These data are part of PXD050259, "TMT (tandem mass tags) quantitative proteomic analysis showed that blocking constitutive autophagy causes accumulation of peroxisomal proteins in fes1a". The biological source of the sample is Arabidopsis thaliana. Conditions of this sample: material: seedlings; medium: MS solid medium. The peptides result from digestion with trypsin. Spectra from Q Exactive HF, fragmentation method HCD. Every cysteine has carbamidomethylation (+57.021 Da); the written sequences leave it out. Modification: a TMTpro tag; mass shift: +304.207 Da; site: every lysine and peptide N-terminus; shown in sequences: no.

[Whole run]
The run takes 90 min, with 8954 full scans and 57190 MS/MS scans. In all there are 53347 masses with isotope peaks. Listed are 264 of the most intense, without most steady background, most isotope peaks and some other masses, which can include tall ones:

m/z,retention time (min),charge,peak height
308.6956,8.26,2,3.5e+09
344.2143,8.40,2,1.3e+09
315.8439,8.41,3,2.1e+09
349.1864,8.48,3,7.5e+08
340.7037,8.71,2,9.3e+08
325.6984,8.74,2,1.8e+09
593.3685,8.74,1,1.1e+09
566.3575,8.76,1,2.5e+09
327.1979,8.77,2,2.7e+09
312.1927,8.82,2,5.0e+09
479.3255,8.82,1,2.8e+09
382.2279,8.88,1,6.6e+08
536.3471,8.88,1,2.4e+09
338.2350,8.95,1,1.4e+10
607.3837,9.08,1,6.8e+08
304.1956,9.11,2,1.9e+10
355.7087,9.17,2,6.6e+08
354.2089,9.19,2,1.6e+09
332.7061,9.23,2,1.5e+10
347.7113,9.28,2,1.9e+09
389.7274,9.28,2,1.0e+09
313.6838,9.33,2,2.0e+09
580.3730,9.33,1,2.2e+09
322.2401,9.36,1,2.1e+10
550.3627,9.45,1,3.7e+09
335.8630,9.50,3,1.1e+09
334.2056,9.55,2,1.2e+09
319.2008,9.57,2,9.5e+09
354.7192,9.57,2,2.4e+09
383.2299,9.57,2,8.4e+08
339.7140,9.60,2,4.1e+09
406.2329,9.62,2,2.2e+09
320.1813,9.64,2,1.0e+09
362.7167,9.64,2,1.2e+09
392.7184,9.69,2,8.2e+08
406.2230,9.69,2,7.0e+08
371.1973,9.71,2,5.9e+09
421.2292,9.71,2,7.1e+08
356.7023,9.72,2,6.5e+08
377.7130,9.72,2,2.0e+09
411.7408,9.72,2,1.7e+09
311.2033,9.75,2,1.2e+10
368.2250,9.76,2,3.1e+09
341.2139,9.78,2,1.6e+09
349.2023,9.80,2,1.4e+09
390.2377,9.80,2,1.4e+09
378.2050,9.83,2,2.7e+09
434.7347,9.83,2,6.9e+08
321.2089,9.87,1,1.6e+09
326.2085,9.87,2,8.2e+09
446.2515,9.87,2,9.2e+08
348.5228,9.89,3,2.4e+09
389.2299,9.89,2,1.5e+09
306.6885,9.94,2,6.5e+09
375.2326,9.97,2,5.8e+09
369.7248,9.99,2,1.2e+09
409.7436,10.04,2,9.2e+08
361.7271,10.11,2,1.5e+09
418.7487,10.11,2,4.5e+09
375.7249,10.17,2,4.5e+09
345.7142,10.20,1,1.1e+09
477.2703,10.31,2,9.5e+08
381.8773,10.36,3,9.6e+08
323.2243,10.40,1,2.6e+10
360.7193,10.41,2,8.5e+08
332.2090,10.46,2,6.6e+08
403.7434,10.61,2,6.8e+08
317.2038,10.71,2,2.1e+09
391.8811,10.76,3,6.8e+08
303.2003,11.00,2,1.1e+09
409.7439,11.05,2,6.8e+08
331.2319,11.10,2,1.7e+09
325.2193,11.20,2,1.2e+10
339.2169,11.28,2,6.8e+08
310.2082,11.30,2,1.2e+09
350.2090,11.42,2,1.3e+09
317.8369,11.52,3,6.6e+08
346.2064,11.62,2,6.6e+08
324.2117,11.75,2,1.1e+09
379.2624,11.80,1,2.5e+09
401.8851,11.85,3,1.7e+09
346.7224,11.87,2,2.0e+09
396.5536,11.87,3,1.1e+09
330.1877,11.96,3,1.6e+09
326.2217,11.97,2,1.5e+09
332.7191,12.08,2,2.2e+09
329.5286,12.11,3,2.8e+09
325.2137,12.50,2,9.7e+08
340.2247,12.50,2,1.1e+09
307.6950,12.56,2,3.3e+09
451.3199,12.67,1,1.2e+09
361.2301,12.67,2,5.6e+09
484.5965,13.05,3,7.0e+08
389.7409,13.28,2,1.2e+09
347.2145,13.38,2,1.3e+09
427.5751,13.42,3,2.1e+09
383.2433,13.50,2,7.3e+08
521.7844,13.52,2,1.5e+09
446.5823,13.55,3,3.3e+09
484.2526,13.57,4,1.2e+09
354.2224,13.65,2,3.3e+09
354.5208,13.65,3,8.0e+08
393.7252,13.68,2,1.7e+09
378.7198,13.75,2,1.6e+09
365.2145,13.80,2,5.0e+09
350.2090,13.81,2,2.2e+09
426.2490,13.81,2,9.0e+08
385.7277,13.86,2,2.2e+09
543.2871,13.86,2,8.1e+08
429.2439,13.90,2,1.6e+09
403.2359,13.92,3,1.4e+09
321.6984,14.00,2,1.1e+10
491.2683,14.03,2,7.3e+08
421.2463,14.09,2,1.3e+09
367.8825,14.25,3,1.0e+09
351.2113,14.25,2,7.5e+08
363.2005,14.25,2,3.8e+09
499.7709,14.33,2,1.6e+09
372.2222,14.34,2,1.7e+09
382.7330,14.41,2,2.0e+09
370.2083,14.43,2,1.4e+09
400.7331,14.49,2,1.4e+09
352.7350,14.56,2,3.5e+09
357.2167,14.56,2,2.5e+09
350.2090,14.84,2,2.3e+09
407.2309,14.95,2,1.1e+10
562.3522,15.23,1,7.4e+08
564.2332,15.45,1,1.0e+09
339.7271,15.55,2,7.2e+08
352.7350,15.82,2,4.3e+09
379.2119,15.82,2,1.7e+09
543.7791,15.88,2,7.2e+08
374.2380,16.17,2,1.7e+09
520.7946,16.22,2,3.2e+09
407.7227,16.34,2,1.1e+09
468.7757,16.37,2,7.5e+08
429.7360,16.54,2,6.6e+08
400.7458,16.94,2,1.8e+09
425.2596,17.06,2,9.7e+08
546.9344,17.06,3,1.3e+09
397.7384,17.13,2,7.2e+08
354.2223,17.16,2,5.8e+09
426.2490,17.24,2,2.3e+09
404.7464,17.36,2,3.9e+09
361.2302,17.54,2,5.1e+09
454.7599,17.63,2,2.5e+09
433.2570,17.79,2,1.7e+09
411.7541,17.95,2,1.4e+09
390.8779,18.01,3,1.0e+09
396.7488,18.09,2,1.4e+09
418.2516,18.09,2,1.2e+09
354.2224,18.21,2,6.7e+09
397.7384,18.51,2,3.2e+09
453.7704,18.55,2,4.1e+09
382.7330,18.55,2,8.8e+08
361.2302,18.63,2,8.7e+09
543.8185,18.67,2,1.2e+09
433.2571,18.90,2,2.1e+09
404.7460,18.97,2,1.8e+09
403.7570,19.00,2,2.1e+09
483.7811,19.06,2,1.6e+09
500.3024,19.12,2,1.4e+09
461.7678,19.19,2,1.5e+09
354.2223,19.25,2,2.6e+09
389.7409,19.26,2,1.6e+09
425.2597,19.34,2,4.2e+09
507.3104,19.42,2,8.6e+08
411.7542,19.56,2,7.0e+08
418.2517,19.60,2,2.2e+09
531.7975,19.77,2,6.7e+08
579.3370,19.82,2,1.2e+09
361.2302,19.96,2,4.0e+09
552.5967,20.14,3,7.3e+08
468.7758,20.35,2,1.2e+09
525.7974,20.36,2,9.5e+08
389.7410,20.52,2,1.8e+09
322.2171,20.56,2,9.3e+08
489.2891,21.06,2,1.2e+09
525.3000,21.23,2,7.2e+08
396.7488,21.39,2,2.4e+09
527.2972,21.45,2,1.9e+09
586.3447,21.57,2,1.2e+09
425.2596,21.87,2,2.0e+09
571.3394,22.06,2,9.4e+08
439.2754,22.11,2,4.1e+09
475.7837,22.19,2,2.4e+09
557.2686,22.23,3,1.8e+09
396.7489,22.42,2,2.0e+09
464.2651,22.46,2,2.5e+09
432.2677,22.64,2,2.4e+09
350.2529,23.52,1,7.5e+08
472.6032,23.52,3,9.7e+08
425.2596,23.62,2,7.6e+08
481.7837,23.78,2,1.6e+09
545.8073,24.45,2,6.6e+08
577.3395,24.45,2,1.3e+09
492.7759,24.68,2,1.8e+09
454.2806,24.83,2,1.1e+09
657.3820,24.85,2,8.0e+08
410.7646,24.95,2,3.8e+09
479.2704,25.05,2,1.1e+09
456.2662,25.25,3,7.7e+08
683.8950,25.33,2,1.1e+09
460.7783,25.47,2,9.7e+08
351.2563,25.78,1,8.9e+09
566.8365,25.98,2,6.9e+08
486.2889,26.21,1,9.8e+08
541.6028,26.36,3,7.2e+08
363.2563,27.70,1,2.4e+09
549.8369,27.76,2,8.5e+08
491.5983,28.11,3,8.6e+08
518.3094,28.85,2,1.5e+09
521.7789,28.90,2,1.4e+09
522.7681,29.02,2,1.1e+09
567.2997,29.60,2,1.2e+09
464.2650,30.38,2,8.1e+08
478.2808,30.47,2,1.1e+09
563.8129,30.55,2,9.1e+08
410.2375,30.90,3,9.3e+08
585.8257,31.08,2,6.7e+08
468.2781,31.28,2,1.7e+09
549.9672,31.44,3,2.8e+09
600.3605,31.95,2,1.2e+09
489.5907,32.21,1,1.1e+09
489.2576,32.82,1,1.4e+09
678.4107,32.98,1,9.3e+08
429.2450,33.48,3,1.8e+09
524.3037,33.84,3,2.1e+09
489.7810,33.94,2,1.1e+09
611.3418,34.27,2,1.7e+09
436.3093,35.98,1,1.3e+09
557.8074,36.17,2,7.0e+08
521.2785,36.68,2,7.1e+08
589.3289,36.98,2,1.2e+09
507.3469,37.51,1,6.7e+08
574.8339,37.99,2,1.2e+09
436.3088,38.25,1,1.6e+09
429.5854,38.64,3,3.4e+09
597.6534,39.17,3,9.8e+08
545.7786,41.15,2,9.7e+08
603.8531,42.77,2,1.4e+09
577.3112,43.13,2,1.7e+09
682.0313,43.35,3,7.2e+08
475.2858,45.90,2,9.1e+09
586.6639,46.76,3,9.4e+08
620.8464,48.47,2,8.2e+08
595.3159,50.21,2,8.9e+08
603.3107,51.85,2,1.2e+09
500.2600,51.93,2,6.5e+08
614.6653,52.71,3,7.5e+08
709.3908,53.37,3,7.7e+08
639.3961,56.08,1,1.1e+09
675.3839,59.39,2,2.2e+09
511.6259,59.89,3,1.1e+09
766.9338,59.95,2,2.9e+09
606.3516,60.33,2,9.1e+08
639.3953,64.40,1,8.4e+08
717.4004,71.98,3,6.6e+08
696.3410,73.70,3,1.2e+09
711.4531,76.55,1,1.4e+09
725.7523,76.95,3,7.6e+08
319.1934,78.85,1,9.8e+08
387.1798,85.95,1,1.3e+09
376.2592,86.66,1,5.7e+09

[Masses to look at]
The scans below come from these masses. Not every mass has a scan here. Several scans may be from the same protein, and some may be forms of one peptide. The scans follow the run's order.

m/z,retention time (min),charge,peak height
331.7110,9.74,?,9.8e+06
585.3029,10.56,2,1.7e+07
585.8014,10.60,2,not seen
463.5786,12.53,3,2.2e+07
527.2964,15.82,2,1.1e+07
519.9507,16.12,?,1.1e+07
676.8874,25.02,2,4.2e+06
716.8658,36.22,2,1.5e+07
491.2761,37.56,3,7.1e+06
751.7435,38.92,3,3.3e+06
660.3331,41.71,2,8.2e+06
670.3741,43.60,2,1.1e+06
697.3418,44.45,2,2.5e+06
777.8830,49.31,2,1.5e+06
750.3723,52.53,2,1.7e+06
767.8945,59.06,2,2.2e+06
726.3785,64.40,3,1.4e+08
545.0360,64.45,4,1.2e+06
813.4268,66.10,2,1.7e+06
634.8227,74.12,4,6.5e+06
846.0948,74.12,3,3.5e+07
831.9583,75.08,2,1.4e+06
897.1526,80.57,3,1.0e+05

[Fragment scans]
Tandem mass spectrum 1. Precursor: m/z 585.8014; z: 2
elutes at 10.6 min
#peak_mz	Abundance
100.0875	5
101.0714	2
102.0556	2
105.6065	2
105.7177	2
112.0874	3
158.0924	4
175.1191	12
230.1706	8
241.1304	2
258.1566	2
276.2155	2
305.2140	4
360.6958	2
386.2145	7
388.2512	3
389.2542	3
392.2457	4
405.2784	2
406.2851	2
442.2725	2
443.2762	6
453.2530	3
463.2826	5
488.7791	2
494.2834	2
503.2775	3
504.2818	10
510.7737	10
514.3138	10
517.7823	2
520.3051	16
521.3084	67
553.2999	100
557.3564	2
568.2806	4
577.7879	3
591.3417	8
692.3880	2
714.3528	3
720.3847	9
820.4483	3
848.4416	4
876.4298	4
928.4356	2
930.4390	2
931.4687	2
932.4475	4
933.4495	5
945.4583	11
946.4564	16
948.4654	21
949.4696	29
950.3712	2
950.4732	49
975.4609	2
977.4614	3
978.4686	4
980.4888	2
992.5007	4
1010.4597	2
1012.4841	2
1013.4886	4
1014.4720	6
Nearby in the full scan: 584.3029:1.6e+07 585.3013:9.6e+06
Peak labels:
| m/z | ion |
|---|---|
| 175.1191 | y1 +R |
| 392.2457 | b1 +S |
| 463.2826 | b2 +A |
| 591.3417 | b3 +Q |
| 720.3847 | b4 +E |
| 848.4416 | b5 +Q |
| 158.0924 | y1-NH3 |
| 258.1566 | y2-CH4SO |
| 386.2145 | y3-CH4SO |
| 714.3528 | y6-CH4SO |
| 977.4614 | b6-H2O |
| 692.3880 | a4 |
| 820.4483 | a5 |
| 553.2999 | p-CH4SO++ |
| 101.0714 | imm(Q) |
| 102.0556 | imm(E) |
| 112.0874 | imm(R-NH3) |
| 305.2140 | cleaved tag |
| 978.4686 | b6-H2O 13C |
Likeliest peptide: SAQEQM[Oxidation]R with an M+1 precursor (0.85)
Protein: ER membrane protein complex subunit 7 homolog (At4g32130, Q8VY97)

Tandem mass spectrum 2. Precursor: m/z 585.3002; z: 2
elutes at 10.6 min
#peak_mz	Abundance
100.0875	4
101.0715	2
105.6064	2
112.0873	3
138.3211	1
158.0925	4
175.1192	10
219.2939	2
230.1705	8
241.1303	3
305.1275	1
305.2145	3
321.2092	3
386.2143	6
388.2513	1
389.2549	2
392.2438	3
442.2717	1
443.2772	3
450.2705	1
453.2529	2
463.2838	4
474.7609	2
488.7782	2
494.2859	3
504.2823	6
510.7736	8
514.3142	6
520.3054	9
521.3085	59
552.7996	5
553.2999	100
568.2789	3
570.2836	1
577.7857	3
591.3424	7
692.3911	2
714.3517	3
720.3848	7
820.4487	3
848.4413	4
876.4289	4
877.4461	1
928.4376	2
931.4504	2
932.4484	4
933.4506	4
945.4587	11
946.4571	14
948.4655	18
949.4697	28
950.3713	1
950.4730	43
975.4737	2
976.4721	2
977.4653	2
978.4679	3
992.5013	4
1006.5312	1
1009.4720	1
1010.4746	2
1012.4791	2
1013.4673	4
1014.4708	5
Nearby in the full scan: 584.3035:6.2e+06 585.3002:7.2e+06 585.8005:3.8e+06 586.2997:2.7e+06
Peak labels:
| m/z | ion |
|---|---|
| 175.1192 | y1 +R |
| 392.2438 | b1 +S |
| 463.2838 | b2 +A |
| 591.3424 | b3 +Q |
| 720.3848 | b4 +E |
| 848.4413 | b5 +Q |
| 158.0925 | y1-NH3 |
| 305.1275 | y2-NH3 |
| 386.2143 | y3-CH4SO |
| 714.3517 | y6-CH4SO |
| 977.4653 | b6-H2O |
| 692.3911 | a4 |
| 820.4487 | a5 |
| 553.2999 | p-CH4SO++ |
| 101.0715 | imm(Q) |
| 112.0873 | imm(R-NH3) |
| 305.2145 | cleaved tag |
Likeliest peptide: SAQEQM[Oxidation]R (0.90)
Protein: ER membrane protein complex subunit 7 homolog (At4g32130, Q8VY97)

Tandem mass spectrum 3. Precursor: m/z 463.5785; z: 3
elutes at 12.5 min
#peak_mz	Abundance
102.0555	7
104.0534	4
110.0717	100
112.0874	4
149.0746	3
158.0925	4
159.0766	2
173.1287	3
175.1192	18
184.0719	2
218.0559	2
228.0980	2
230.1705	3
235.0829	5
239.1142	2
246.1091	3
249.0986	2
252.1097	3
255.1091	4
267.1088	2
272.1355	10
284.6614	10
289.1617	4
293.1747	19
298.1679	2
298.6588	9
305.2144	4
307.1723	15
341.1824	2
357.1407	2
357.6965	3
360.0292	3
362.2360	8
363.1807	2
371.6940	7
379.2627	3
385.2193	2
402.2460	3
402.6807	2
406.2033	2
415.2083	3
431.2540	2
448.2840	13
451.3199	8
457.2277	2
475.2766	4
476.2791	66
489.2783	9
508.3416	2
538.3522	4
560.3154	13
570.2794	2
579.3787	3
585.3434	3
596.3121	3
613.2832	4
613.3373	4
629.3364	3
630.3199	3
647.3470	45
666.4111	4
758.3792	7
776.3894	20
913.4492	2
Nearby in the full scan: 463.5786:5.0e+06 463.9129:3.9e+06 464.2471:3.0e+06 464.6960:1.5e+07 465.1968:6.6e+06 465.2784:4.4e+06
Peak labels:
| m/z | ion |
|---|---|
| 175.1192 | y1 +R |
| 289.1617 | y2 +N |
| 402.2460 | y3 +I |
| 489.2783 | y4 +S |
| 560.3154 | y5 +A |
| 647.3470 | y6 +S |
| 776.3894 | y7 +E |
| 913.4492 | y8 +H |
| 457.2277 | y8++ |
| 362.2360 | b1 +G |
| 476.2791 | b2 +N |
| 613.3373 | b3 +H |
| 307.1723 | b3++ |
| 371.6940 | b4++ +E |
| 415.2083 | b5++ +S |
| 158.0925 | y1-NH3 |
| 272.1355 | y2-NH3 |
| 385.2193 | y3-NH3 |
| 629.3364 | y6-H2O |
| 630.3199 | y6-NH3 |
| 758.3792 | y7-H2O |
| 596.3121 | b3-NH3 |
| 298.1679 | b3-H2O++ |
| 298.6588 | b3-NH3++ |
| 363.1807 | b4-NH3++ |
| 406.2033 | b5-H2O++ |
| 448.2840 | a2 |
| 585.3434 | a3 |
| 159.0766 | internal SA |
| 228.0980 | internal SAS-H2O |
| 239.1142 | internal HE-CO |
| 246.1091 | internal SAS |
| 249.0986 | internal HE-H2O |
| 252.1097 | internal NH |
| 267.1088 | internal HE |
| 102.0555 | imm(E) |
| 110.0717 | imm(H) |
| 112.0874 | imm(R-NH3) |
| 305.2144 | cleaved tag |
Likeliest peptide: GNHESASINR (0.99)
Protein: Serine/threonine-protein phosphatase PP1 isozyme 1 (TOPP1, P30366) (or a close relative)

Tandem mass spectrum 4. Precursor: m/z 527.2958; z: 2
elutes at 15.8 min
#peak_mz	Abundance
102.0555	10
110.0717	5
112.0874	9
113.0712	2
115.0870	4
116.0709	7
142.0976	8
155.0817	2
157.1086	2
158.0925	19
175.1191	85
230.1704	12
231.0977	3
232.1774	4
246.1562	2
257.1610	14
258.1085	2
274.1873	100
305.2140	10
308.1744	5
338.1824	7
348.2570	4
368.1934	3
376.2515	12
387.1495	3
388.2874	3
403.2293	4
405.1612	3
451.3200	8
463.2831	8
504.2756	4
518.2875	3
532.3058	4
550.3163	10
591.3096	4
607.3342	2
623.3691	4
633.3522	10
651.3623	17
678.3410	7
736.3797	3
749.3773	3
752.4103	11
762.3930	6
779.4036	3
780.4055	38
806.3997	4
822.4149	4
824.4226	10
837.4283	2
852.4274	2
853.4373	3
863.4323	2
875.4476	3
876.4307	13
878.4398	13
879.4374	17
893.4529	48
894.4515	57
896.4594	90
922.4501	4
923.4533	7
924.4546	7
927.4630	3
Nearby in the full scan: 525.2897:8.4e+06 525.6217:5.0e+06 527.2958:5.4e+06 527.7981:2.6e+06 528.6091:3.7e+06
Peak labels:
| m/z | ion |
|---|---|
| 175.1191 | y1 +R |
| 274.1873 | y2 +V |
| 403.2293 | y3 +E |
| 504.2756 | y4 +T |
| 591.3096 | y5 +S |
| 678.3410 | y6 +S |
| 376.2515 | b1 +A |
| 463.2831 | b2 +S |
| 550.3163 | b3 +S |
| 651.3623 | b4 +T |
| 780.4055 | b5 +E |
| 157.1086 | y1-H2O |
| 158.0925 | y1-NH3 |
| 257.1610 | y2-NH3 |
| 532.3058 | b3-H2O |
| 633.3522 | b4-H2O |
| 762.3930 | b5-H2O |
| 348.2570 | a1 |
| 623.3691 | a4 |
| 752.4103 | a5 |
| 518.2875 | p-H2O++ |
| 231.0977 | internal TE |
| 405.1612 | internal SSTE |
| 102.0555 | imm(E) |
| 112.0874 | imm(R-NH3) |
| 305.2140 | cleaved tag |
Likeliest peptide: ASSTEVR (0.99)
Protein: Heavy metal-associated isoprenylated plant protein 25 (HIPP25, O49613) (or a close relative)

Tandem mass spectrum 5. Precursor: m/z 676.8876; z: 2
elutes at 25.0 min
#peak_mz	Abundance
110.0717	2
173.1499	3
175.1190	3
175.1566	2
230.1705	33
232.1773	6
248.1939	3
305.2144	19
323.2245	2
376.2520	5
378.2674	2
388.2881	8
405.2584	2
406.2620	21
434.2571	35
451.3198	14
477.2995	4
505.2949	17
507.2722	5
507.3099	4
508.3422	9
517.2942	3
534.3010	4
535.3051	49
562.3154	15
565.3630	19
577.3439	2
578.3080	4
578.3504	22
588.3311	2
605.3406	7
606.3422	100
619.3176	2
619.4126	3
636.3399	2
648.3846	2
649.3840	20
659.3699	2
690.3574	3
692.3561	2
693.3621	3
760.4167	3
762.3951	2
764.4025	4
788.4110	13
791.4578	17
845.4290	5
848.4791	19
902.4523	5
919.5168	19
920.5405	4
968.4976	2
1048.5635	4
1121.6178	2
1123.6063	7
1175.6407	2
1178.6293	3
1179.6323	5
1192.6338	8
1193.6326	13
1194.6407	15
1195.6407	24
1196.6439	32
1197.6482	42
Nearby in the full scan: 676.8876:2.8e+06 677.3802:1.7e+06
Peak labels:
| m/z | ion |
|---|---|
| 451.3198 | y1 +K |
| 508.3422 | y2 +G |
| 565.3630 | y3 +G |
| 791.4578 | y5 +PE |
| 848.4791 | y6 +G |
| 919.5168 | y7 +A |
| 434.2571 | b1 +E |
| 505.2949 | b2 +A |
| 562.3154 | b3 +G |
| 659.3699 | b4 +P |
| 788.4110 | b5 +E |
| 845.4290 | b6 +G |
| 902.4523 | b7 +G |
| 406.2620 | a1 |
| 477.2995 | a2 |
| 760.4167 | a5 |
| 305.2144 | cleaved tag |
Likeliest peptide: EAGPEGGK (0.99)
Protein: Vacuolar protein sorting-associated protein 52 A (VPS52, Q94KD3)

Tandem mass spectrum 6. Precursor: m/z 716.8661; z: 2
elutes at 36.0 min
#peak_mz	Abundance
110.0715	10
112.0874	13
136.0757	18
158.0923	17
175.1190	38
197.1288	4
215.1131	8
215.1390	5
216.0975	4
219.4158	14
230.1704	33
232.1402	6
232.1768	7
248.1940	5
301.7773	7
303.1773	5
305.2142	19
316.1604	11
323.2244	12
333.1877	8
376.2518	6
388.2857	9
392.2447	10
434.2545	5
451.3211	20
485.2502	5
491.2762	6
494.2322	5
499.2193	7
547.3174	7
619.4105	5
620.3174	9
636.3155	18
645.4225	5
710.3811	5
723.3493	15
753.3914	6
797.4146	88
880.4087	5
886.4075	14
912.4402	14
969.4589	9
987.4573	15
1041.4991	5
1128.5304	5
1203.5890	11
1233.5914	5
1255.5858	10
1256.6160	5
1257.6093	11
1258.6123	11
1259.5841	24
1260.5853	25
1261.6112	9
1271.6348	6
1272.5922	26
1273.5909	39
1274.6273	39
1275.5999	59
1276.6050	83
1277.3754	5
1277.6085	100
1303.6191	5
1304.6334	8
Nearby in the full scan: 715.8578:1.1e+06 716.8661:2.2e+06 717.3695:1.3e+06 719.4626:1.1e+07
Peak labels:
| m/z | ion |
|---|---|
| 175.1190 | y1 +R |
| 232.1402 | y2 +G |
| 333.1877 | y3 +T |
| 547.3174 | y5 +TI |
| 710.3811 | y6 +Y |
| 797.4146 | y7 +S |
| 912.4402 | y8 +D |
| 392.2447 | b1 +S |
| 636.3155 | b3 +ED |
| 723.3493 | b4 +S |
| 886.4075 | b5 +Y |
| 987.4573 | b6 +T |
| 1258.6123 | b9 +ITG |
| 158.0923 | y1-NH3 |
| 215.1131 | y2-NH3 |
| 316.1604 | y3-NH3 |
| 112.0874 | imm(R-NH3) |
| 136.0757 | imm(Y) |
| 305.2142 | cleaved tag |
Likeliest peptide: SEDSYTITGR (0.99)
Protein: ER membrane protein complex subunit 7 homolog (At4g32130, Q8VY97)

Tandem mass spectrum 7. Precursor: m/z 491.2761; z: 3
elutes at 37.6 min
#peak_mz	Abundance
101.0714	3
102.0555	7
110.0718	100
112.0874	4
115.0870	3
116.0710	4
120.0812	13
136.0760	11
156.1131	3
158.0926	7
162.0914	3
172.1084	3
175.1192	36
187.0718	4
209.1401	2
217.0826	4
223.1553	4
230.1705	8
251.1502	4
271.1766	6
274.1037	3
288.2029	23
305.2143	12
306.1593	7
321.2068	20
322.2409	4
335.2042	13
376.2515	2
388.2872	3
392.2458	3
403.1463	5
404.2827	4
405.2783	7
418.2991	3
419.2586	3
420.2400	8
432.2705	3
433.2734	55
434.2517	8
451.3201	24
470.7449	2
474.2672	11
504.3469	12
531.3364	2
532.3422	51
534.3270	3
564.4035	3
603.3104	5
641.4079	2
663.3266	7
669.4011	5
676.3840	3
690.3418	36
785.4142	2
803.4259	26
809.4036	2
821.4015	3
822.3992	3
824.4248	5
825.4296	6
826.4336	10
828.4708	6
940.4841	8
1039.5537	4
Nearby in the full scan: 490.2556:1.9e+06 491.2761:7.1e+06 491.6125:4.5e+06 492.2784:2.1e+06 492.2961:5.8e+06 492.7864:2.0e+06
Peak labels:
| m/z | ion |
|---|---|
| 175.1192 | y1 +R |
| 288.2029 | y2 +I |
| 474.2672 | y4 +GE |
| 603.3104 | y5 +E |
| 690.3418 | y6 +S |
| 803.4259 | y7 +L |
| 940.4841 | y8 +H |
| 470.7449 | y8++ |
| 1039.5537 | y9 +V |
| 433.2734 | b1 +Q |
| 532.3422 | b2 +V |
| 669.4011 | b3 +H |
| 335.2042 | b3++ |
| 158.0926 | y1-NH3 |
| 271.1766 | y2-NH3 |
| 785.4142 | y7-H2O |
| 405.2783 | a1 |
| 504.3469 | a2 |
| 641.4079 | a3 |
| 187.0718 | internal EG |
| 217.0826 | internal SE |
| 223.1553 | internal HL-CO |
| 251.1502 | internal HL |
| 274.1037 | internal SEG |
| 403.1463 | internal SEGE |
| 101.0714 | imm(Q) |
| 102.0555 | imm(E) |
| 110.0718 | imm(H) |
| 112.0874 | imm(R-NH3) |
| 305.2143 | cleaved tag |
Likeliest peptide: QVHLSEGEIR (0.99)
Protein: Serine/threonine-protein phosphatase PP1 isozyme 1 (TOPP1, P30366)

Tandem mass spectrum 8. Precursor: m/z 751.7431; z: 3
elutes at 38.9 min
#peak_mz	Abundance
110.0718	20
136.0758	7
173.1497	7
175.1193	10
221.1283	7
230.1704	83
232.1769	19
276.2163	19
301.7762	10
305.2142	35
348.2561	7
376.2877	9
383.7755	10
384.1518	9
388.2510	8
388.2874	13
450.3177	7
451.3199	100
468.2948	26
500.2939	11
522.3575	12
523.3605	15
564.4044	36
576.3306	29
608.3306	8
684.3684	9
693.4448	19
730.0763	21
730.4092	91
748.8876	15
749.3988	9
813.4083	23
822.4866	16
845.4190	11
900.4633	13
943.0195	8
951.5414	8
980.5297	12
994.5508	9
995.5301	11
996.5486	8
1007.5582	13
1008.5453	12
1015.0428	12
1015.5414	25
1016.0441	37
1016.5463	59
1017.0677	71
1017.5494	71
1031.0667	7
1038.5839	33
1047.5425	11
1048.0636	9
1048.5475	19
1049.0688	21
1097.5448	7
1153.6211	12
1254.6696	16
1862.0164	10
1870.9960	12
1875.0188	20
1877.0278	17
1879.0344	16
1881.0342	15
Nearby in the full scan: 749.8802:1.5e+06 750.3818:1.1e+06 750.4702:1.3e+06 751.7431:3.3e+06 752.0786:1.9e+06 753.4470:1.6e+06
Peak labels:
| m/z | ion |
|---|---|
| 451.3199 | y1 +K |
| 564.4044 | y2 +L |
| 693.4448 | y3 +E |
| 822.4866 | y4 +E |
| 951.5414 | y5 +E |
| 1038.5839 | y6 +S |
| 500.2939 | b3++ +M[Oxidation]KD |
| 608.3306 | b5++ +TD |
| 845.4190 | b9++ |
| 730.4092 | p-CH4SO+++ |
| 305.2142 | cleaved tag |
Likeliest peptide: M[Oxidation]KDTDSEEELK (0.99)
Protein: Calmodulin-1 (CAM1, P0DH95) (or a close relative)

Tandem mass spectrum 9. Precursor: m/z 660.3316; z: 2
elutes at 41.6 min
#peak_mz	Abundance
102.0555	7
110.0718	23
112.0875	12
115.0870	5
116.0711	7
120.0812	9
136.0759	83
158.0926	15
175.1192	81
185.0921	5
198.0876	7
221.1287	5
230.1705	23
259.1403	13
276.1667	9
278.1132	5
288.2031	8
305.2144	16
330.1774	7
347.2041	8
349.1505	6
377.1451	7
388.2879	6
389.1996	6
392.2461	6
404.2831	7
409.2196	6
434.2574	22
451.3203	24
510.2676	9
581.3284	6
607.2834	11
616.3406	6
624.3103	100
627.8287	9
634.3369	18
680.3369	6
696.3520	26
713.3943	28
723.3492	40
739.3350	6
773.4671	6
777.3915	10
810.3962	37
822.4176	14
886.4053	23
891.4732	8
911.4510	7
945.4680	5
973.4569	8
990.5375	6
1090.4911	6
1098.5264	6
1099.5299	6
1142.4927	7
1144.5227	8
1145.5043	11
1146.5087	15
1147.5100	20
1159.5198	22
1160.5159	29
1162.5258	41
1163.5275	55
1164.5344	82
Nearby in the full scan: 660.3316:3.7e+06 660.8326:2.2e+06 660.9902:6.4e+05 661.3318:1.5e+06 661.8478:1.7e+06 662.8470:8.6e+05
Peak labels:
| m/z | ion |
|---|---|
| 175.1192 | y1 +R |
| 276.1667 | y2 +T |
| 347.2041 | y3 +A |
| 510.2676 | y4 +Y |
| 624.3103 | y5 +N |
| 739.3350 | y6 +D |
| 886.4053 | y7 +F |
| 434.2574 | b1 +E |
| 581.3284 | b2 +F |
| 696.3520 | b3 +D |
| 810.3962 | b4 +N |
| 973.4569 | b5 +Y |
| 158.0926 | y1-NH3 |
| 259.1403 | y2-NH3 |
| 330.1774 | y3-NH3 |
| 607.2834 | y5-NH3 |
| 945.4680 | a5 |
| 278.1132 | internal NY |
| 349.1505 | internal NYA |
| 377.1451 | internal FDN |
| 102.0555 | imm(E) |
| 112.0875 | imm(R-NH3) |
| 120.0812 | imm(F) |
| 136.0759 | imm(Y) |
| 305.2144 | cleaved tag |
Likeliest peptide: EFDNYATR (0.99)
Protein: Serine aminopeptidase S33 domain-containing protein (AXX17_At5g48790, A0A178UKR1)

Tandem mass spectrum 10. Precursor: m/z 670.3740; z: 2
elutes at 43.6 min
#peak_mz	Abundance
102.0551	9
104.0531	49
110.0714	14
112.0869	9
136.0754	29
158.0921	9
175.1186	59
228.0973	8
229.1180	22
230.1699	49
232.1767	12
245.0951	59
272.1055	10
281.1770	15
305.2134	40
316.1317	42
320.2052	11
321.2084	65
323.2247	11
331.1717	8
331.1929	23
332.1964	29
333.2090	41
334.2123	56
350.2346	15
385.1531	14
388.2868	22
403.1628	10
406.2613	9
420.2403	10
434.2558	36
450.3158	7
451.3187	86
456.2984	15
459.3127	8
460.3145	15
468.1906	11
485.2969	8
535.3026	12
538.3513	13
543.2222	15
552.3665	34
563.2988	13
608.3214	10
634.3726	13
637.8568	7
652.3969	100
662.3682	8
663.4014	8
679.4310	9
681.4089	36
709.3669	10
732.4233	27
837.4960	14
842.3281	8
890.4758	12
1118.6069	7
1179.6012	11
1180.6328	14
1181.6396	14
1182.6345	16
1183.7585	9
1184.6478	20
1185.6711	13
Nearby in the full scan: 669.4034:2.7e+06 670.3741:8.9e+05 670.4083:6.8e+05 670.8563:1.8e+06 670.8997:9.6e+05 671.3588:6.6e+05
Peak labels:
| m/z | ion |
|---|---|
| 175.1186 | y1 +R |
| 732.4233 | y6 |
| 608.3214 | b3 +STD |
| 709.3669 | b4 +T |
| 158.0921 | y1-NH3 |
| 102.0551 | imm(E) |
| 112.0869 | imm(R-NH3) |
| 305.2134 | cleaved tag |
Likeliest peptide: STDTLTLER (0.40)
Protein: protein-serine/threonine phosphatase (AT9943_LOCUS18827, A0A7G2F6K7), if the peptide is right

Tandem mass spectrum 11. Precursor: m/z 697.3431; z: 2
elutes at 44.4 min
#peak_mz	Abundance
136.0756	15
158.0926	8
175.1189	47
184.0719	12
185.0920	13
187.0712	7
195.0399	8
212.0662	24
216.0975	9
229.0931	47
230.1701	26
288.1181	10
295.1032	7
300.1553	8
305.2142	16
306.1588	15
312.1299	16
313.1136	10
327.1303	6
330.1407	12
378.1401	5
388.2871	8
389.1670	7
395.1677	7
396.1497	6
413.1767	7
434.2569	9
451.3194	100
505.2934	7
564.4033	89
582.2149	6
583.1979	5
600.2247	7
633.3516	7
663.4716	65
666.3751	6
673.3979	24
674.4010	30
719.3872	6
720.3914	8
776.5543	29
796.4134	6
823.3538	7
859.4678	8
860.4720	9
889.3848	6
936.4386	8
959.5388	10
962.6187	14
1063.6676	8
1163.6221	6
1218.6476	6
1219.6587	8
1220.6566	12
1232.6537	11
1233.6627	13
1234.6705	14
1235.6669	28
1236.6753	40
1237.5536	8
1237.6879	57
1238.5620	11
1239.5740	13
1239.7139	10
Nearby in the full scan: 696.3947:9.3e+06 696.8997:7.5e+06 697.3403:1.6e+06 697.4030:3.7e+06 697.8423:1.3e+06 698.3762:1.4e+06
Peak labels:
| m/z | ion |
|---|---|
| 175.1189 | y1 +R |
| 306.1588 | y2 +M |
| 889.3848 | y6 |
| 505.2934 | b2 +AE |
| 633.3516 | b3 +Q |
| 796.4134 | b4 +Y |
| 158.0926 | y1-NH3 |
| 136.0756 | imm(Y) |
| 305.2142 | cleaved tag |
Likeliest peptide: AEQYYEMR (0.75)
Protein: ER membrane protein complex subunit 7 homolog (At4g32130, Q8VY97), if the peptide is right

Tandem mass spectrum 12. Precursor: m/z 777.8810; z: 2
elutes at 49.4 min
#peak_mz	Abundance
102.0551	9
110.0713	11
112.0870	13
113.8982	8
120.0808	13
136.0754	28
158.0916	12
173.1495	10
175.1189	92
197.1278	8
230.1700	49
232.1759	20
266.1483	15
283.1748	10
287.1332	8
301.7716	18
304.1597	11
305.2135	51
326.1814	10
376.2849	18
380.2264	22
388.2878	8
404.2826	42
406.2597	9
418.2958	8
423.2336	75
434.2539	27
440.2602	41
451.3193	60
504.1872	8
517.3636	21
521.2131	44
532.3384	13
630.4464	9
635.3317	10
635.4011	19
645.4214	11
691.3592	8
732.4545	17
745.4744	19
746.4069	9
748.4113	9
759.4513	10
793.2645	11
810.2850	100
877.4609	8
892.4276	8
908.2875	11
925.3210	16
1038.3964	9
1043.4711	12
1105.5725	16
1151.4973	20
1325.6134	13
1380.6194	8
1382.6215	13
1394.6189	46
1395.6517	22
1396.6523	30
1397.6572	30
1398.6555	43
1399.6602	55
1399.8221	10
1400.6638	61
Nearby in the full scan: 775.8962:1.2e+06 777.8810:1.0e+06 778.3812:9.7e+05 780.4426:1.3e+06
Peak labels:
| m/z | ion |
|---|---|
| 175.1189 | y1 +R |
| 304.1597 | y2 +E |
| 521.2131 | y4 +GC |
| 810.2850 | y6 +CE |
| 925.3210 | y7 +D |
| 1038.3964 | y8 +I |
| 1151.4973 | y9 +L |
| 404.2826 | b1 +V |
| 517.3636 | b2 +L |
| 630.4464 | b3 +I |
| 745.4744 | b4 +D |
| 1380.6194 | b9 |
| 158.0916 | y1-NH3 |
| 287.1332 | y2-NH3 |
| 504.1872 | y4-NH3 |
| 793.2645 | y6-NH3 |
| 908.2875 | y7-NH3 |
| 376.2849 | a1 |
| 102.0551 | imm(E) |
| 112.0870 | imm(R-NH3) |
| 305.2135 | cleaved tag |
Likeliest peptide: VLIDCEGCER (0.99)
Protein: Heavy metal-associated isoprenylated plant protein 25 (HIPP25, O49613)

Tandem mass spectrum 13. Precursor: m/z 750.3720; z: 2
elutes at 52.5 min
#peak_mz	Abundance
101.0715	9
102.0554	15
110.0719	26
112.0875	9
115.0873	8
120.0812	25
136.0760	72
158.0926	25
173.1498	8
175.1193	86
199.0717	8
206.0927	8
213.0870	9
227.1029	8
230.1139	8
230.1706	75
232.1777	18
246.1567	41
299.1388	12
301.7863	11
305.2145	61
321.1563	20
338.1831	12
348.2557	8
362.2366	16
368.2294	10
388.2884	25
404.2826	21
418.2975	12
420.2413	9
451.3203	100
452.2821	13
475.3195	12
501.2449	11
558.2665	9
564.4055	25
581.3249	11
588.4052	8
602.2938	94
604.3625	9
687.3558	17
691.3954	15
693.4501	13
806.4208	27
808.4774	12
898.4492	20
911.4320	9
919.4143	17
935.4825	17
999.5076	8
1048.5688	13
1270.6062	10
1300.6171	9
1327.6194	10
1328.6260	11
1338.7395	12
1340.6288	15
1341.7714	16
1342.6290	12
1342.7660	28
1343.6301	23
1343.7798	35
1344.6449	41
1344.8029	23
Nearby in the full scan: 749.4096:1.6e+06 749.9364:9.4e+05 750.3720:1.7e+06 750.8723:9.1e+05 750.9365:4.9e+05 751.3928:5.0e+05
Peak labels:
| m/z | ion |
|---|---|
| 175.1193 | y1 +R |
| 338.1831 | y2 +Y |
| 501.2449 | y3 +Y |
| 602.2938 | y4 +T |
| 919.4143 | y7 +TTD |
| 452.2821 | b1 +F |
| 581.3249 | b2 +E |
| 898.4492 | b5 +TTD |
| 999.5076 | b6 +T |
| 158.0926 | y1-NH3 |
| 321.1563 | y2-NH3 |
| 102.0554 | imm(E) |
| 112.0875 | imm(R-NH3) |
| 120.0812 | imm(F) |
| 136.0760 | imm(Y) |
| 305.2145 | cleaved tag |
Likeliest peptide: FETTDTYYR (0.99)
Protein: Serine aminopeptidase S33 domain-containing protein (AXX17_At5g48790, A0A178UKR1)
Probably mixed in: GITDDELK (2+, m/z 749.93): y1 451.3203, b2 475.3195, y2 564.4055, b4 691.3954, y3 693.4501, b5 806.4208, y4 808.4774

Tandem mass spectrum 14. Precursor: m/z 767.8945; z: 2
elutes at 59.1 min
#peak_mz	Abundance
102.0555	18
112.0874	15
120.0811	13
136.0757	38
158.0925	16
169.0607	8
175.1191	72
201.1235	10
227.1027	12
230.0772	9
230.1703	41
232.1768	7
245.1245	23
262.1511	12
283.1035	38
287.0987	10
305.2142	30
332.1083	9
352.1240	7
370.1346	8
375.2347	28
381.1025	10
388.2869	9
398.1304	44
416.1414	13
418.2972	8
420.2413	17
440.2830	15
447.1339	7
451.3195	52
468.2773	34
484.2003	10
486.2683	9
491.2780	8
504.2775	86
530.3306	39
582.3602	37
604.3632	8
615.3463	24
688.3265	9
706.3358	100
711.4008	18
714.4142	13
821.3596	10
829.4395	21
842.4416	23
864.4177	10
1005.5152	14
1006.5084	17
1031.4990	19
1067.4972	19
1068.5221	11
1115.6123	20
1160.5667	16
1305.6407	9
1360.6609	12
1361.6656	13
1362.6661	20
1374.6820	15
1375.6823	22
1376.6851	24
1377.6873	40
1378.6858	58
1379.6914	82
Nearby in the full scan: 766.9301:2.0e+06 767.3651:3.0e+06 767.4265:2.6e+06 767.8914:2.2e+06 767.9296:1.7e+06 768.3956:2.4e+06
Peak labels:
| m/z | ion |
|---|---|
| 175.1191 | y1 +R |
| 262.1511 | y2 +S |
| 375.2347 | y3 +I |
| 504.2775 | y4 +E |
| 706.3358 | y6 +SD |
| 821.3596 | y7 +D |
| 1067.4972 | y9 +FV |
| 468.2773 | b1 +Y |
| 615.3463 | b2 +F |
| 714.4142 | b3 +V |
| 829.4395 | b4 +D |
| 1031.4990 | b6 +SD |
| 1360.6609 | b9 +EIS |
| 158.0925 | y1-NH3 |
| 245.1245 | y2-NH3 |
| 486.2683 | y4-H2O |
| 688.3265 | y6-H2O |
| 440.2830 | a1 |
| 332.1083 | internal SDE |
| 447.1339 | internal DSDE |
| 102.0555 | imm(E) |
| 112.0874 | imm(R-NH3) |
| 120.0811 | imm(F) |
| 136.0757 | imm(Y) |
| 305.2142 | cleaved tag |
| 1361.6656 | b9 13C |
| 1362.6661 | b9 13C2 |
Likeliest peptide: YFVDSDEISR (0.90)
Protein: Protein COFACTOR ASSEMBLY OF COMPLEX C SUBUNIT B CCB4, chloroplastic (CCB4, Q6NQK9)

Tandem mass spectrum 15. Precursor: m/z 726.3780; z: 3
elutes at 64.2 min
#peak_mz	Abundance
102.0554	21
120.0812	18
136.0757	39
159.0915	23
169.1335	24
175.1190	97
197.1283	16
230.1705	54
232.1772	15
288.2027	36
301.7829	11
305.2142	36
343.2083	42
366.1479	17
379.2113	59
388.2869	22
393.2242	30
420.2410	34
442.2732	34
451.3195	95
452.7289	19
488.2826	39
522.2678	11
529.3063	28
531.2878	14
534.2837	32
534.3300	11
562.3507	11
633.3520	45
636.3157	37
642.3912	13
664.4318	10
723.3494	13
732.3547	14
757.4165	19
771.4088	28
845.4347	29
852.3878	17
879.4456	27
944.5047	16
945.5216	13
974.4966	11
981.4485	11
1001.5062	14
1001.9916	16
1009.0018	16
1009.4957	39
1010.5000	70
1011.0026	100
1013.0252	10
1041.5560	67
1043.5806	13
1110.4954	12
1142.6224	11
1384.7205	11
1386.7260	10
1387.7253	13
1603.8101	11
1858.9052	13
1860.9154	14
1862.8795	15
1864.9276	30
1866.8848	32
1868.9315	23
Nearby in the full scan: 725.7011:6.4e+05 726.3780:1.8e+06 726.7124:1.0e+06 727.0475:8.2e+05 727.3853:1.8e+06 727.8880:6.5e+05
Peak labels:
| m/z | ion |
|---|---|
| 175.1190 | y1 +R |
| 393.2242 | y3 +AF |
| 522.2678 | y4 +E |
| 534.3300 | y6++ +LK |
| 771.4088 | y10++ |
| 879.4456 | y12++ +TD |
| 420.2410 | b1 +D |
| 636.3157 | b3 +TD |
| 723.3494 | b4 +S |
| 852.3878 | b5 +E |
| 102.0554 | imm(E) |
| 120.0812 | imm(F) |
| 305.2142 | cleaved tag |
Likeliest peptide: DTDSEEELKEAFR (0.99)
Protein: Calmodulin-1 (CAM1, P0DH95) (or a close relative)
Probably mixed in: HSIDM[Oxidation]ETPVLEDALER (3+, m/z 725.70): y4 488.2826, b2 529.3063, b3 642.3912, y6 732.3547, b4 757.4165, y7 845.4347, y8 944.5047, y9 1041.5560

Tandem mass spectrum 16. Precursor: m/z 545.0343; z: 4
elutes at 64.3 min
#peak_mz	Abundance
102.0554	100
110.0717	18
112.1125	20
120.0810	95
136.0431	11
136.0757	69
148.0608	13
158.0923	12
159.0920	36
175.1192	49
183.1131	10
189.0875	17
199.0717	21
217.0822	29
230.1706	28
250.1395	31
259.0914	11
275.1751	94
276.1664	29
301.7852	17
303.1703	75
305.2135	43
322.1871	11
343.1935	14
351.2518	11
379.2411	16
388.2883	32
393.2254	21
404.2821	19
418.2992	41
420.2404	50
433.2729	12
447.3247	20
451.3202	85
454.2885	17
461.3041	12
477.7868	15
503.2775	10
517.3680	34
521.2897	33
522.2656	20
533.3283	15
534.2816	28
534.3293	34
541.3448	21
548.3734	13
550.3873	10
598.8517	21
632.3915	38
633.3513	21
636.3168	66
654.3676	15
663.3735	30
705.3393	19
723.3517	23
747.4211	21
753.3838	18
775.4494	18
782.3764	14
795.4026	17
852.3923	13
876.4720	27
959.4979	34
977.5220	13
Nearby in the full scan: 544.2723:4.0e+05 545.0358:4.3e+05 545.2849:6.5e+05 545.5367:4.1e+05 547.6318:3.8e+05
The same neutral mass as scan 15, in a different charge state and at about the same time. Shared peaks include that scan's b1, b3, b4, b5, y1, y3, y4 and y6++.
Peak labels:
| m/z | ion |
|---|---|
| 175.1192 | y1 +R |
| 322.1871 | y2 +F |
| 393.2254 | y3 +A |
| 522.2656 | y4 +E |
| 477.7868 | y5++ +K |
| 534.3293 | y6++ +L |
| 598.8517 | y7++ +E |
| 663.3735 | y8++ +E |
| 420.2404 | b1 +D |
| 521.2897 | b2 +T |
| 636.3168 | b3 +D |
| 723.3517 | b4 +S |
| 852.3923 | b5 +E |
| 158.0923 | y1-NH3 |
| 654.3676 | y8-H2O++ |
| 503.2775 | b2-H2O |
| 705.3393 | b4-H2O |
| 102.0554 | imm(E) |
| 120.0810 | imm(F) |
| 305.2135 | cleaved tag |
Likeliest peptide: DTDSEEELKEAFR (0.99)
Protein: Calmodulin-1 (CAM1, P0DH95) (or a close relative)

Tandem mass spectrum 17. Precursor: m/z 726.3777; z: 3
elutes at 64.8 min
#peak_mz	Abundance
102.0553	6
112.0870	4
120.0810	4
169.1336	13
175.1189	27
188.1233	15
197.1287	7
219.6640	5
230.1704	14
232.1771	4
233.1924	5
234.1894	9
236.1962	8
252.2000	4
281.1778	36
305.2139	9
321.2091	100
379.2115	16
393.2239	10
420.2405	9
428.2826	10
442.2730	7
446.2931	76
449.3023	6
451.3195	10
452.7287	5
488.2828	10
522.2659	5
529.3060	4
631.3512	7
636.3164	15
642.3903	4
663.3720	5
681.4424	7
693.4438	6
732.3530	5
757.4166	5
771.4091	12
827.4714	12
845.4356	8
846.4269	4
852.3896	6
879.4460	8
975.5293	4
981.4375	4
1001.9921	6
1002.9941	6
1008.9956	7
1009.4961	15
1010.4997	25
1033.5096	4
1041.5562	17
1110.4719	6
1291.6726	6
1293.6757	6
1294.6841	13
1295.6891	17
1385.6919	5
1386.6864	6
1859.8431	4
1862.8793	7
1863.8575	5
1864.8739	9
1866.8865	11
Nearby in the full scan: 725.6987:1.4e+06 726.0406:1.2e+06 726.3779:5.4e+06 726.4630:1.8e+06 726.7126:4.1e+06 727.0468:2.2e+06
Same precursor as scan 15. Recurring here: scan 15's b1, b3, b5, y1, y3, y4, y10++ and y12++.
Peak labels:
| m/z | ion |
|---|---|
| 175.1189 | y1 +R |
| 393.2239 | y3 +AF |
| 522.2659 | y4 +E |
| 663.3720 | y8++ |
| 771.4091 | y10++ +SE |
| 879.4460 | y12++ +TD |
| 420.2405 | b1 +D |
| 636.3164 | b3 +TD |
| 852.3896 | b5 +SE |
| 981.4375 | b6 +E |
| 1110.4719 | b7 +E |
| 102.0553 | imm(E) |
| 112.0870 | imm(R-NH3) |
| 120.0810 | imm(F) |
| 305.2139 | cleaved tag |
Likeliest peptide: DTDSEEELKEAFR (0.99)
Protein: Calmodulin-1 (CAM1, P0DH95) (or a close relative)
Probably mixed in: HSIDM[Oxidation]ETPVLEDALER (3+, m/z 725.70): y4 488.2828, b2 529.3060, b3 642.3903, y6 732.3530, b4 757.4166, y7 845.4356, y9 1041.5562

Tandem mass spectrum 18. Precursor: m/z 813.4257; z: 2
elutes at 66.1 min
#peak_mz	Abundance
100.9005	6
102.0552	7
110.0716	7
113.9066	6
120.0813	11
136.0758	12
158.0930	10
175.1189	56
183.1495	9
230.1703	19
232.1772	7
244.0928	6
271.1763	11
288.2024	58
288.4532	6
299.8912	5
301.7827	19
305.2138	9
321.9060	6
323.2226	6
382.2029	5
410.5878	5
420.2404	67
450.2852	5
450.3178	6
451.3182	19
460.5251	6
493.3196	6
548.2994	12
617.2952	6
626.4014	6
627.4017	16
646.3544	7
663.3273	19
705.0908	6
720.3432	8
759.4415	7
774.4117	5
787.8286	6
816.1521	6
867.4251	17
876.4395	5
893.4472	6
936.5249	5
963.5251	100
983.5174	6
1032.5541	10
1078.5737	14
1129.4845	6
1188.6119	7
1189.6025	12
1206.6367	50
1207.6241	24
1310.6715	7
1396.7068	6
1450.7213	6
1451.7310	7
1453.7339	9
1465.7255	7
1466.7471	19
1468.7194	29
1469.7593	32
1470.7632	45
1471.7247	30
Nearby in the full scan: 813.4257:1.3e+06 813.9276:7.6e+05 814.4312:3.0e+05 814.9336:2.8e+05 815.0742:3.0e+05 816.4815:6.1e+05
Peak labels:
| m/z | ion |
|---|---|
| 175.1189 | y1 +R |
| 288.2024 | y2 +L |
| 646.3544 | y6 |
| 759.4415 | y7 +I |
| 963.5251 | y9 +GF |
| 420.2404 | b1 +D |
| 548.2994 | b2 +Q |
| 663.3273 | b3 +N[Deamidated] |
| 720.3432 | b4 +G |
| 867.4251 | b5 +F |
| 1451.7310 | b11 |
| 158.0930 | y1-NH3 |
| 271.1763 | y2-NH3 |
| 1188.6119 | y11-H2O |
| 244.0928 | internal QN[Deamidated] |
| 102.0552 | imm(E) |
| 120.0813 | imm(F) |
| 305.2138 | cleaved tag |
Likeliest peptide: DQN[Deamidated]GFISAAELR (0.99)
Protein: Calmodulin-1 (CAM1, P0DH95) (or a close relative)

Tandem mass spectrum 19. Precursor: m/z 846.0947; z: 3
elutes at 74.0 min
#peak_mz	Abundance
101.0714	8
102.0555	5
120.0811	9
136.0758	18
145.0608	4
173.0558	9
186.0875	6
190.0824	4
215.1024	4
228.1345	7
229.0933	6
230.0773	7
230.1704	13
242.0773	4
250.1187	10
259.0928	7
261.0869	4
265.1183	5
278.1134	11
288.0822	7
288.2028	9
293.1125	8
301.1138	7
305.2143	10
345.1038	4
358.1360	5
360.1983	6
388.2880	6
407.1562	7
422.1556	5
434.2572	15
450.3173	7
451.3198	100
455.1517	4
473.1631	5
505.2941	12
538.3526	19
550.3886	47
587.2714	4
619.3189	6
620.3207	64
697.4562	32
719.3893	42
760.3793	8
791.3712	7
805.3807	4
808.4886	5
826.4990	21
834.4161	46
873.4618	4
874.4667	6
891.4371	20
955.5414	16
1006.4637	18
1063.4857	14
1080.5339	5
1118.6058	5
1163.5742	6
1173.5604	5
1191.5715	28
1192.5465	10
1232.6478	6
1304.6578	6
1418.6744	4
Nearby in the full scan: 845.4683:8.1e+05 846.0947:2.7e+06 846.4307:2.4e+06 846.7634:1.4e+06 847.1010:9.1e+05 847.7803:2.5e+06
Peak labels:
| m/z | ion |
|---|---|
| 451.3198 | y1 +K |
| 550.3886 | y2 +V |
| 697.4562 | y3 +F |
| 826.4990 | y4 +E |
| 955.5414 | y5 +E |
| 1118.6058 | y6 +Y |
| 1232.6478 | y7 +N |
| 434.2572 | b1 +E |
| 505.2941 | b2 +A |
| 620.3207 | b3 +D |
| 719.3893 | b4 +V |
| 834.4161 | b5 +D |
| 891.4371 | b6 +G |
| 1006.4637 | b7 +D |
| 1063.4857 | b8 +G |
| 1418.6744 | b11 +QIN |
| 808.4886 | y4-H2O |
| 145.0608 | internal DG-CO |
| 173.0558 | internal DG |
| 186.0875 | internal GQ |
| 215.1024 | internal DV |
| 228.1345 | internal IN |
| 230.0773 | internal GDG |
| 250.1187 | internal NY-CO |
| 259.0928 | internal EE |
| 265.1183 | internal YE-CO |
| 278.1134 | internal NY |
| 288.0822 | internal DGD |
| 293.1125 | internal YE |
| 301.1138 | internal DGQ |
| 345.1038 | internal DGDG |
| 358.1360 | internal GDGQ |
| 407.1562 | internal NYE |
| 422.1556 | internal YEE |
| 101.0714 | imm(Q) |
| 102.0555 | imm(E) |
| 120.0811 | imm(F) |
| 136.0758 | imm(Y) |
| 305.2143 | cleaved tag |
Likeliest peptide: EADVDGDGQINYEEFVK (0.99)
Protein: Calmodulin-1 (CAM1, P0DH95) (or a close relative)

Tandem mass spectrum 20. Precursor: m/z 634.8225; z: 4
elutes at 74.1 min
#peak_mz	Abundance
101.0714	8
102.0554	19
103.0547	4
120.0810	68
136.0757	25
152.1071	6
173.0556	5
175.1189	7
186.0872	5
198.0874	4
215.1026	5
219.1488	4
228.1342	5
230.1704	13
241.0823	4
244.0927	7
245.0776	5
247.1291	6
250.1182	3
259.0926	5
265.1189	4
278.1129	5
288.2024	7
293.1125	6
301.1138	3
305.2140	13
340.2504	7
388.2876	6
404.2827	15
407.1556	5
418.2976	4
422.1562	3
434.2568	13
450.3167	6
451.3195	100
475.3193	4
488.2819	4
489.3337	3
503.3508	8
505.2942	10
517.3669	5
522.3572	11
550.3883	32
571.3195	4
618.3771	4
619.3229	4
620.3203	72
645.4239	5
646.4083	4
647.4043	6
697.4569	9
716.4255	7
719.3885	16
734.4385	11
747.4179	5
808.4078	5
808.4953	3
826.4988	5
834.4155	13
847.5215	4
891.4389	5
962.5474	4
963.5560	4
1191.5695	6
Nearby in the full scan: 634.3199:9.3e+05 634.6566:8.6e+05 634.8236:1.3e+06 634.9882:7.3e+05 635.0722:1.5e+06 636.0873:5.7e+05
The same neutral mass as scan 19, at another charge and at about the same time. The peaks in common include that scan's b3, b4, b5, b6, y1, y2, y3 and y4.
Peak labels:
| m/z | ion |
|---|---|
| 451.3195 | y1 +K |
| 550.3883 | y2 +V |
| 697.4569 | y3 +F |
| 826.4988 | y4 +E |
| 434.2568 | b1 +E |
| 505.2942 | b2 +A |
| 620.3203 | b3 +D |
| 719.3885 | b4 +V |
| 834.4155 | b5 +D |
| 891.4389 | b6 +G |
| 808.4953 | y4-H2O |
| 173.0556 | internal DG |
| 186.0872 | internal GQ |
| 215.1026 | internal DV |
| 228.1342 | internal IN |
| 241.0823 | internal EE-H2O |
| 250.1182 | internal NY-CO |
| 259.0926 | internal EE |
| 265.1189 | internal YE-CO |
| 278.1129 | internal NY |
| 293.1125 | internal YE |
| 301.1138 | internal DGQ |
| 407.1556 | internal NYE |
| 422.1562 | internal YEE |
| 101.0714 | imm(Q) |
| 102.0554 | imm(E) |
| 120.0810 | imm(F) |
| 136.0757 | imm(Y) |
| 305.2140 | cleaved tag |
Likeliest peptide: EADVDGDGQINYEEFVK (0.99)
Protein: Calmodulin-1 (CAM1, P0DH95) (or a close relative)

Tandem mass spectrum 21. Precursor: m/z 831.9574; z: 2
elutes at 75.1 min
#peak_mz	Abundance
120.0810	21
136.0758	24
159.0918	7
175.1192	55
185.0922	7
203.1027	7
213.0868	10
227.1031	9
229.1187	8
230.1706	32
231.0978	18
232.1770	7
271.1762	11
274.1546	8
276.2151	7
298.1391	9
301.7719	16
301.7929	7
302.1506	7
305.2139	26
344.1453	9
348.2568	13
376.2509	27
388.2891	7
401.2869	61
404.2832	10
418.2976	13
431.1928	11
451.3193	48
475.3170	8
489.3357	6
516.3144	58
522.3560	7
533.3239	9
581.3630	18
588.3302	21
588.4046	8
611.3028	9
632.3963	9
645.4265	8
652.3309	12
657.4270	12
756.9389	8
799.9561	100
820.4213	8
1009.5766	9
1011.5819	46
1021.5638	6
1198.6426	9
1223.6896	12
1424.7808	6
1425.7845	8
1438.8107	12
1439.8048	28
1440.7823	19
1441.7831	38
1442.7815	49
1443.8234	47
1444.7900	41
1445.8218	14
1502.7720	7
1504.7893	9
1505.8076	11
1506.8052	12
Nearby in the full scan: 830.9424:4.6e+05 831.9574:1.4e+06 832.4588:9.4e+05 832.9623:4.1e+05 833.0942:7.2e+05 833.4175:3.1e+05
Peak labels:
| m/z | ion |
|---|---|
| 175.1192 | y1 +R |
| 401.2869 | y3 +II |
| 516.3144 | y4 +D |
| 1011.5819 | y9 |
| 376.2509 | b1 +A |
| 652.3309 | b3 +M[Oxidation]E |
| 820.4213 | b5 +PA |
| 271.1762 | y2-NH3 |
| 588.3302 | b3-CH4SO |
| 348.2568 | a1 |
| 799.9561 | p-CH4SO++ |
| 298.1391 | internal EPA |
| 344.1453 | internal LDD |
| 611.3028 | internal PAVLDD |
| 305.2139 | cleaved tag |
Likeliest peptide: AM[Oxidation]EPAVLDDIIR (0.99)
Protein: Serine/threonine-protein phosphatase PP1 isozyme 1 (TOPP1, P30366)

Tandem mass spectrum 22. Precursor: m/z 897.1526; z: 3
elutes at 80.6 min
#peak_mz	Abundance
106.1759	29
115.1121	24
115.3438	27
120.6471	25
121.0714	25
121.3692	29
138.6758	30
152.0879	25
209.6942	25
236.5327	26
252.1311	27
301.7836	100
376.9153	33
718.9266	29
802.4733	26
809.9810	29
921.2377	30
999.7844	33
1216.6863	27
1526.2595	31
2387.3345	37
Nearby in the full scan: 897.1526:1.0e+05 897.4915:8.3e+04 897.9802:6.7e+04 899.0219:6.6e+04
Peak labels: none
Likeliest peptide: no peptide assigned

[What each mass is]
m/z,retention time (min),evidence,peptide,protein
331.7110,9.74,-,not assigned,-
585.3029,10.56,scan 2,SAQEQM[Oxidation]R,At4g32130
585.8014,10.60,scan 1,SAQEQM[Oxidation]R with an M+1 precursor,At4g32130
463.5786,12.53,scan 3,GNHESASINR,TOPP1 (or a close relative)
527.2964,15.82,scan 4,ASSTEVR,HIPP25 (or a close relative)
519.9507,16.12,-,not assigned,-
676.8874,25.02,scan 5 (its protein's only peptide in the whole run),EAGPEGGK,VPS52 (rests on one peptide)
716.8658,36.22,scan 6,SEDSYTITGR,At4g32130
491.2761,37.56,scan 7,QVHLSEGEIR,TOPP1
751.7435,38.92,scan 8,M[Oxidation]KDTDSEEELK,CAM1 (or a close relative)
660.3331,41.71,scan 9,EFDNYATR,Serine aminopeptidase S33 domain-containing protein (A0A178UKR1)
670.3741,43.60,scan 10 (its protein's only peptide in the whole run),STDTLTLER (only a guess),"protein-serine/threonine phosphatase (A0A7G2F6K7), if the peptide is right (rests on one peptide)"
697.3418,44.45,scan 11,AEQYYEMR (uncertain),"At4g32130, if the peptide is right"
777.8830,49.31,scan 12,VLIDCEGCER,HIPP25
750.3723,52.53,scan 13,FETTDTYYR,Serine aminopeptidase S33 domain-containing protein (A0A178UKR1)
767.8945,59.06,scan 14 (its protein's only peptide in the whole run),YFVDSDEISR,CCB4 (rests on one peptide)
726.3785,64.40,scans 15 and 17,DTDSEEELKEAFR,CAM1 (or a close relative)
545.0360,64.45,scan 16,DTDSEEELKEAFR,CAM1 (or a close relative)
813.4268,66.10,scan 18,DQN[Deamidated]GFISAAELR,CAM1 (or a close relative)
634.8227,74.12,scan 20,EADVDGDGQINYEEFVK,CAM1 (or a close relative)
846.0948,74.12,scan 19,EADVDGDGQINYEEFVK,CAM1 (or a close relative)
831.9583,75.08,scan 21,AM[Oxidation]EPAVLDDIIR,TOPP1
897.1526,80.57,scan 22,not assigned,-

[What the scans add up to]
- Scans 1, 2 and 6: 2 peptides of ER membrane protein complex subunit 7 homolog (At4g32130, Q8VY97). These scans cover residues 30-39 and 181-187 of its 202 residues. Scan 11 may belong here too.
- Scans 3, 7 and 21: 3 peptides of Serine/threonine-protein phosphatase PP1 isozyme 1 (TOPP1, P30366). These scans cover residues 14-25, 40-49 and 136-145 of its 318 residues. 1 of the peptides could also come from a close relative.
- Scans 4 and 12: 2 peptides of Heavy metal-associated isoprenylated plant protein 25 (HIPP25, O49613). These scans cover residues 31-40 and 131-137 of its 153 residues. 1 of the peptides could also come from a close relative.
- Scans 8, 15, 16, 17, 18, 19 and 20: 4 peptides of Calmodulin-1 (CAM1, P0DH95). These scans cover residues 77-91, 96-107 and 128-144 of its 149 residues. Each could also come from a close relative.
- Scans 9 and 13: 2 peptides of Serine aminopeptidase S33 domain-containing protein (AXX17_At5g48790, A0A178UKR1). These scans cover residues 312-319 and 324-332 of its 537 residues.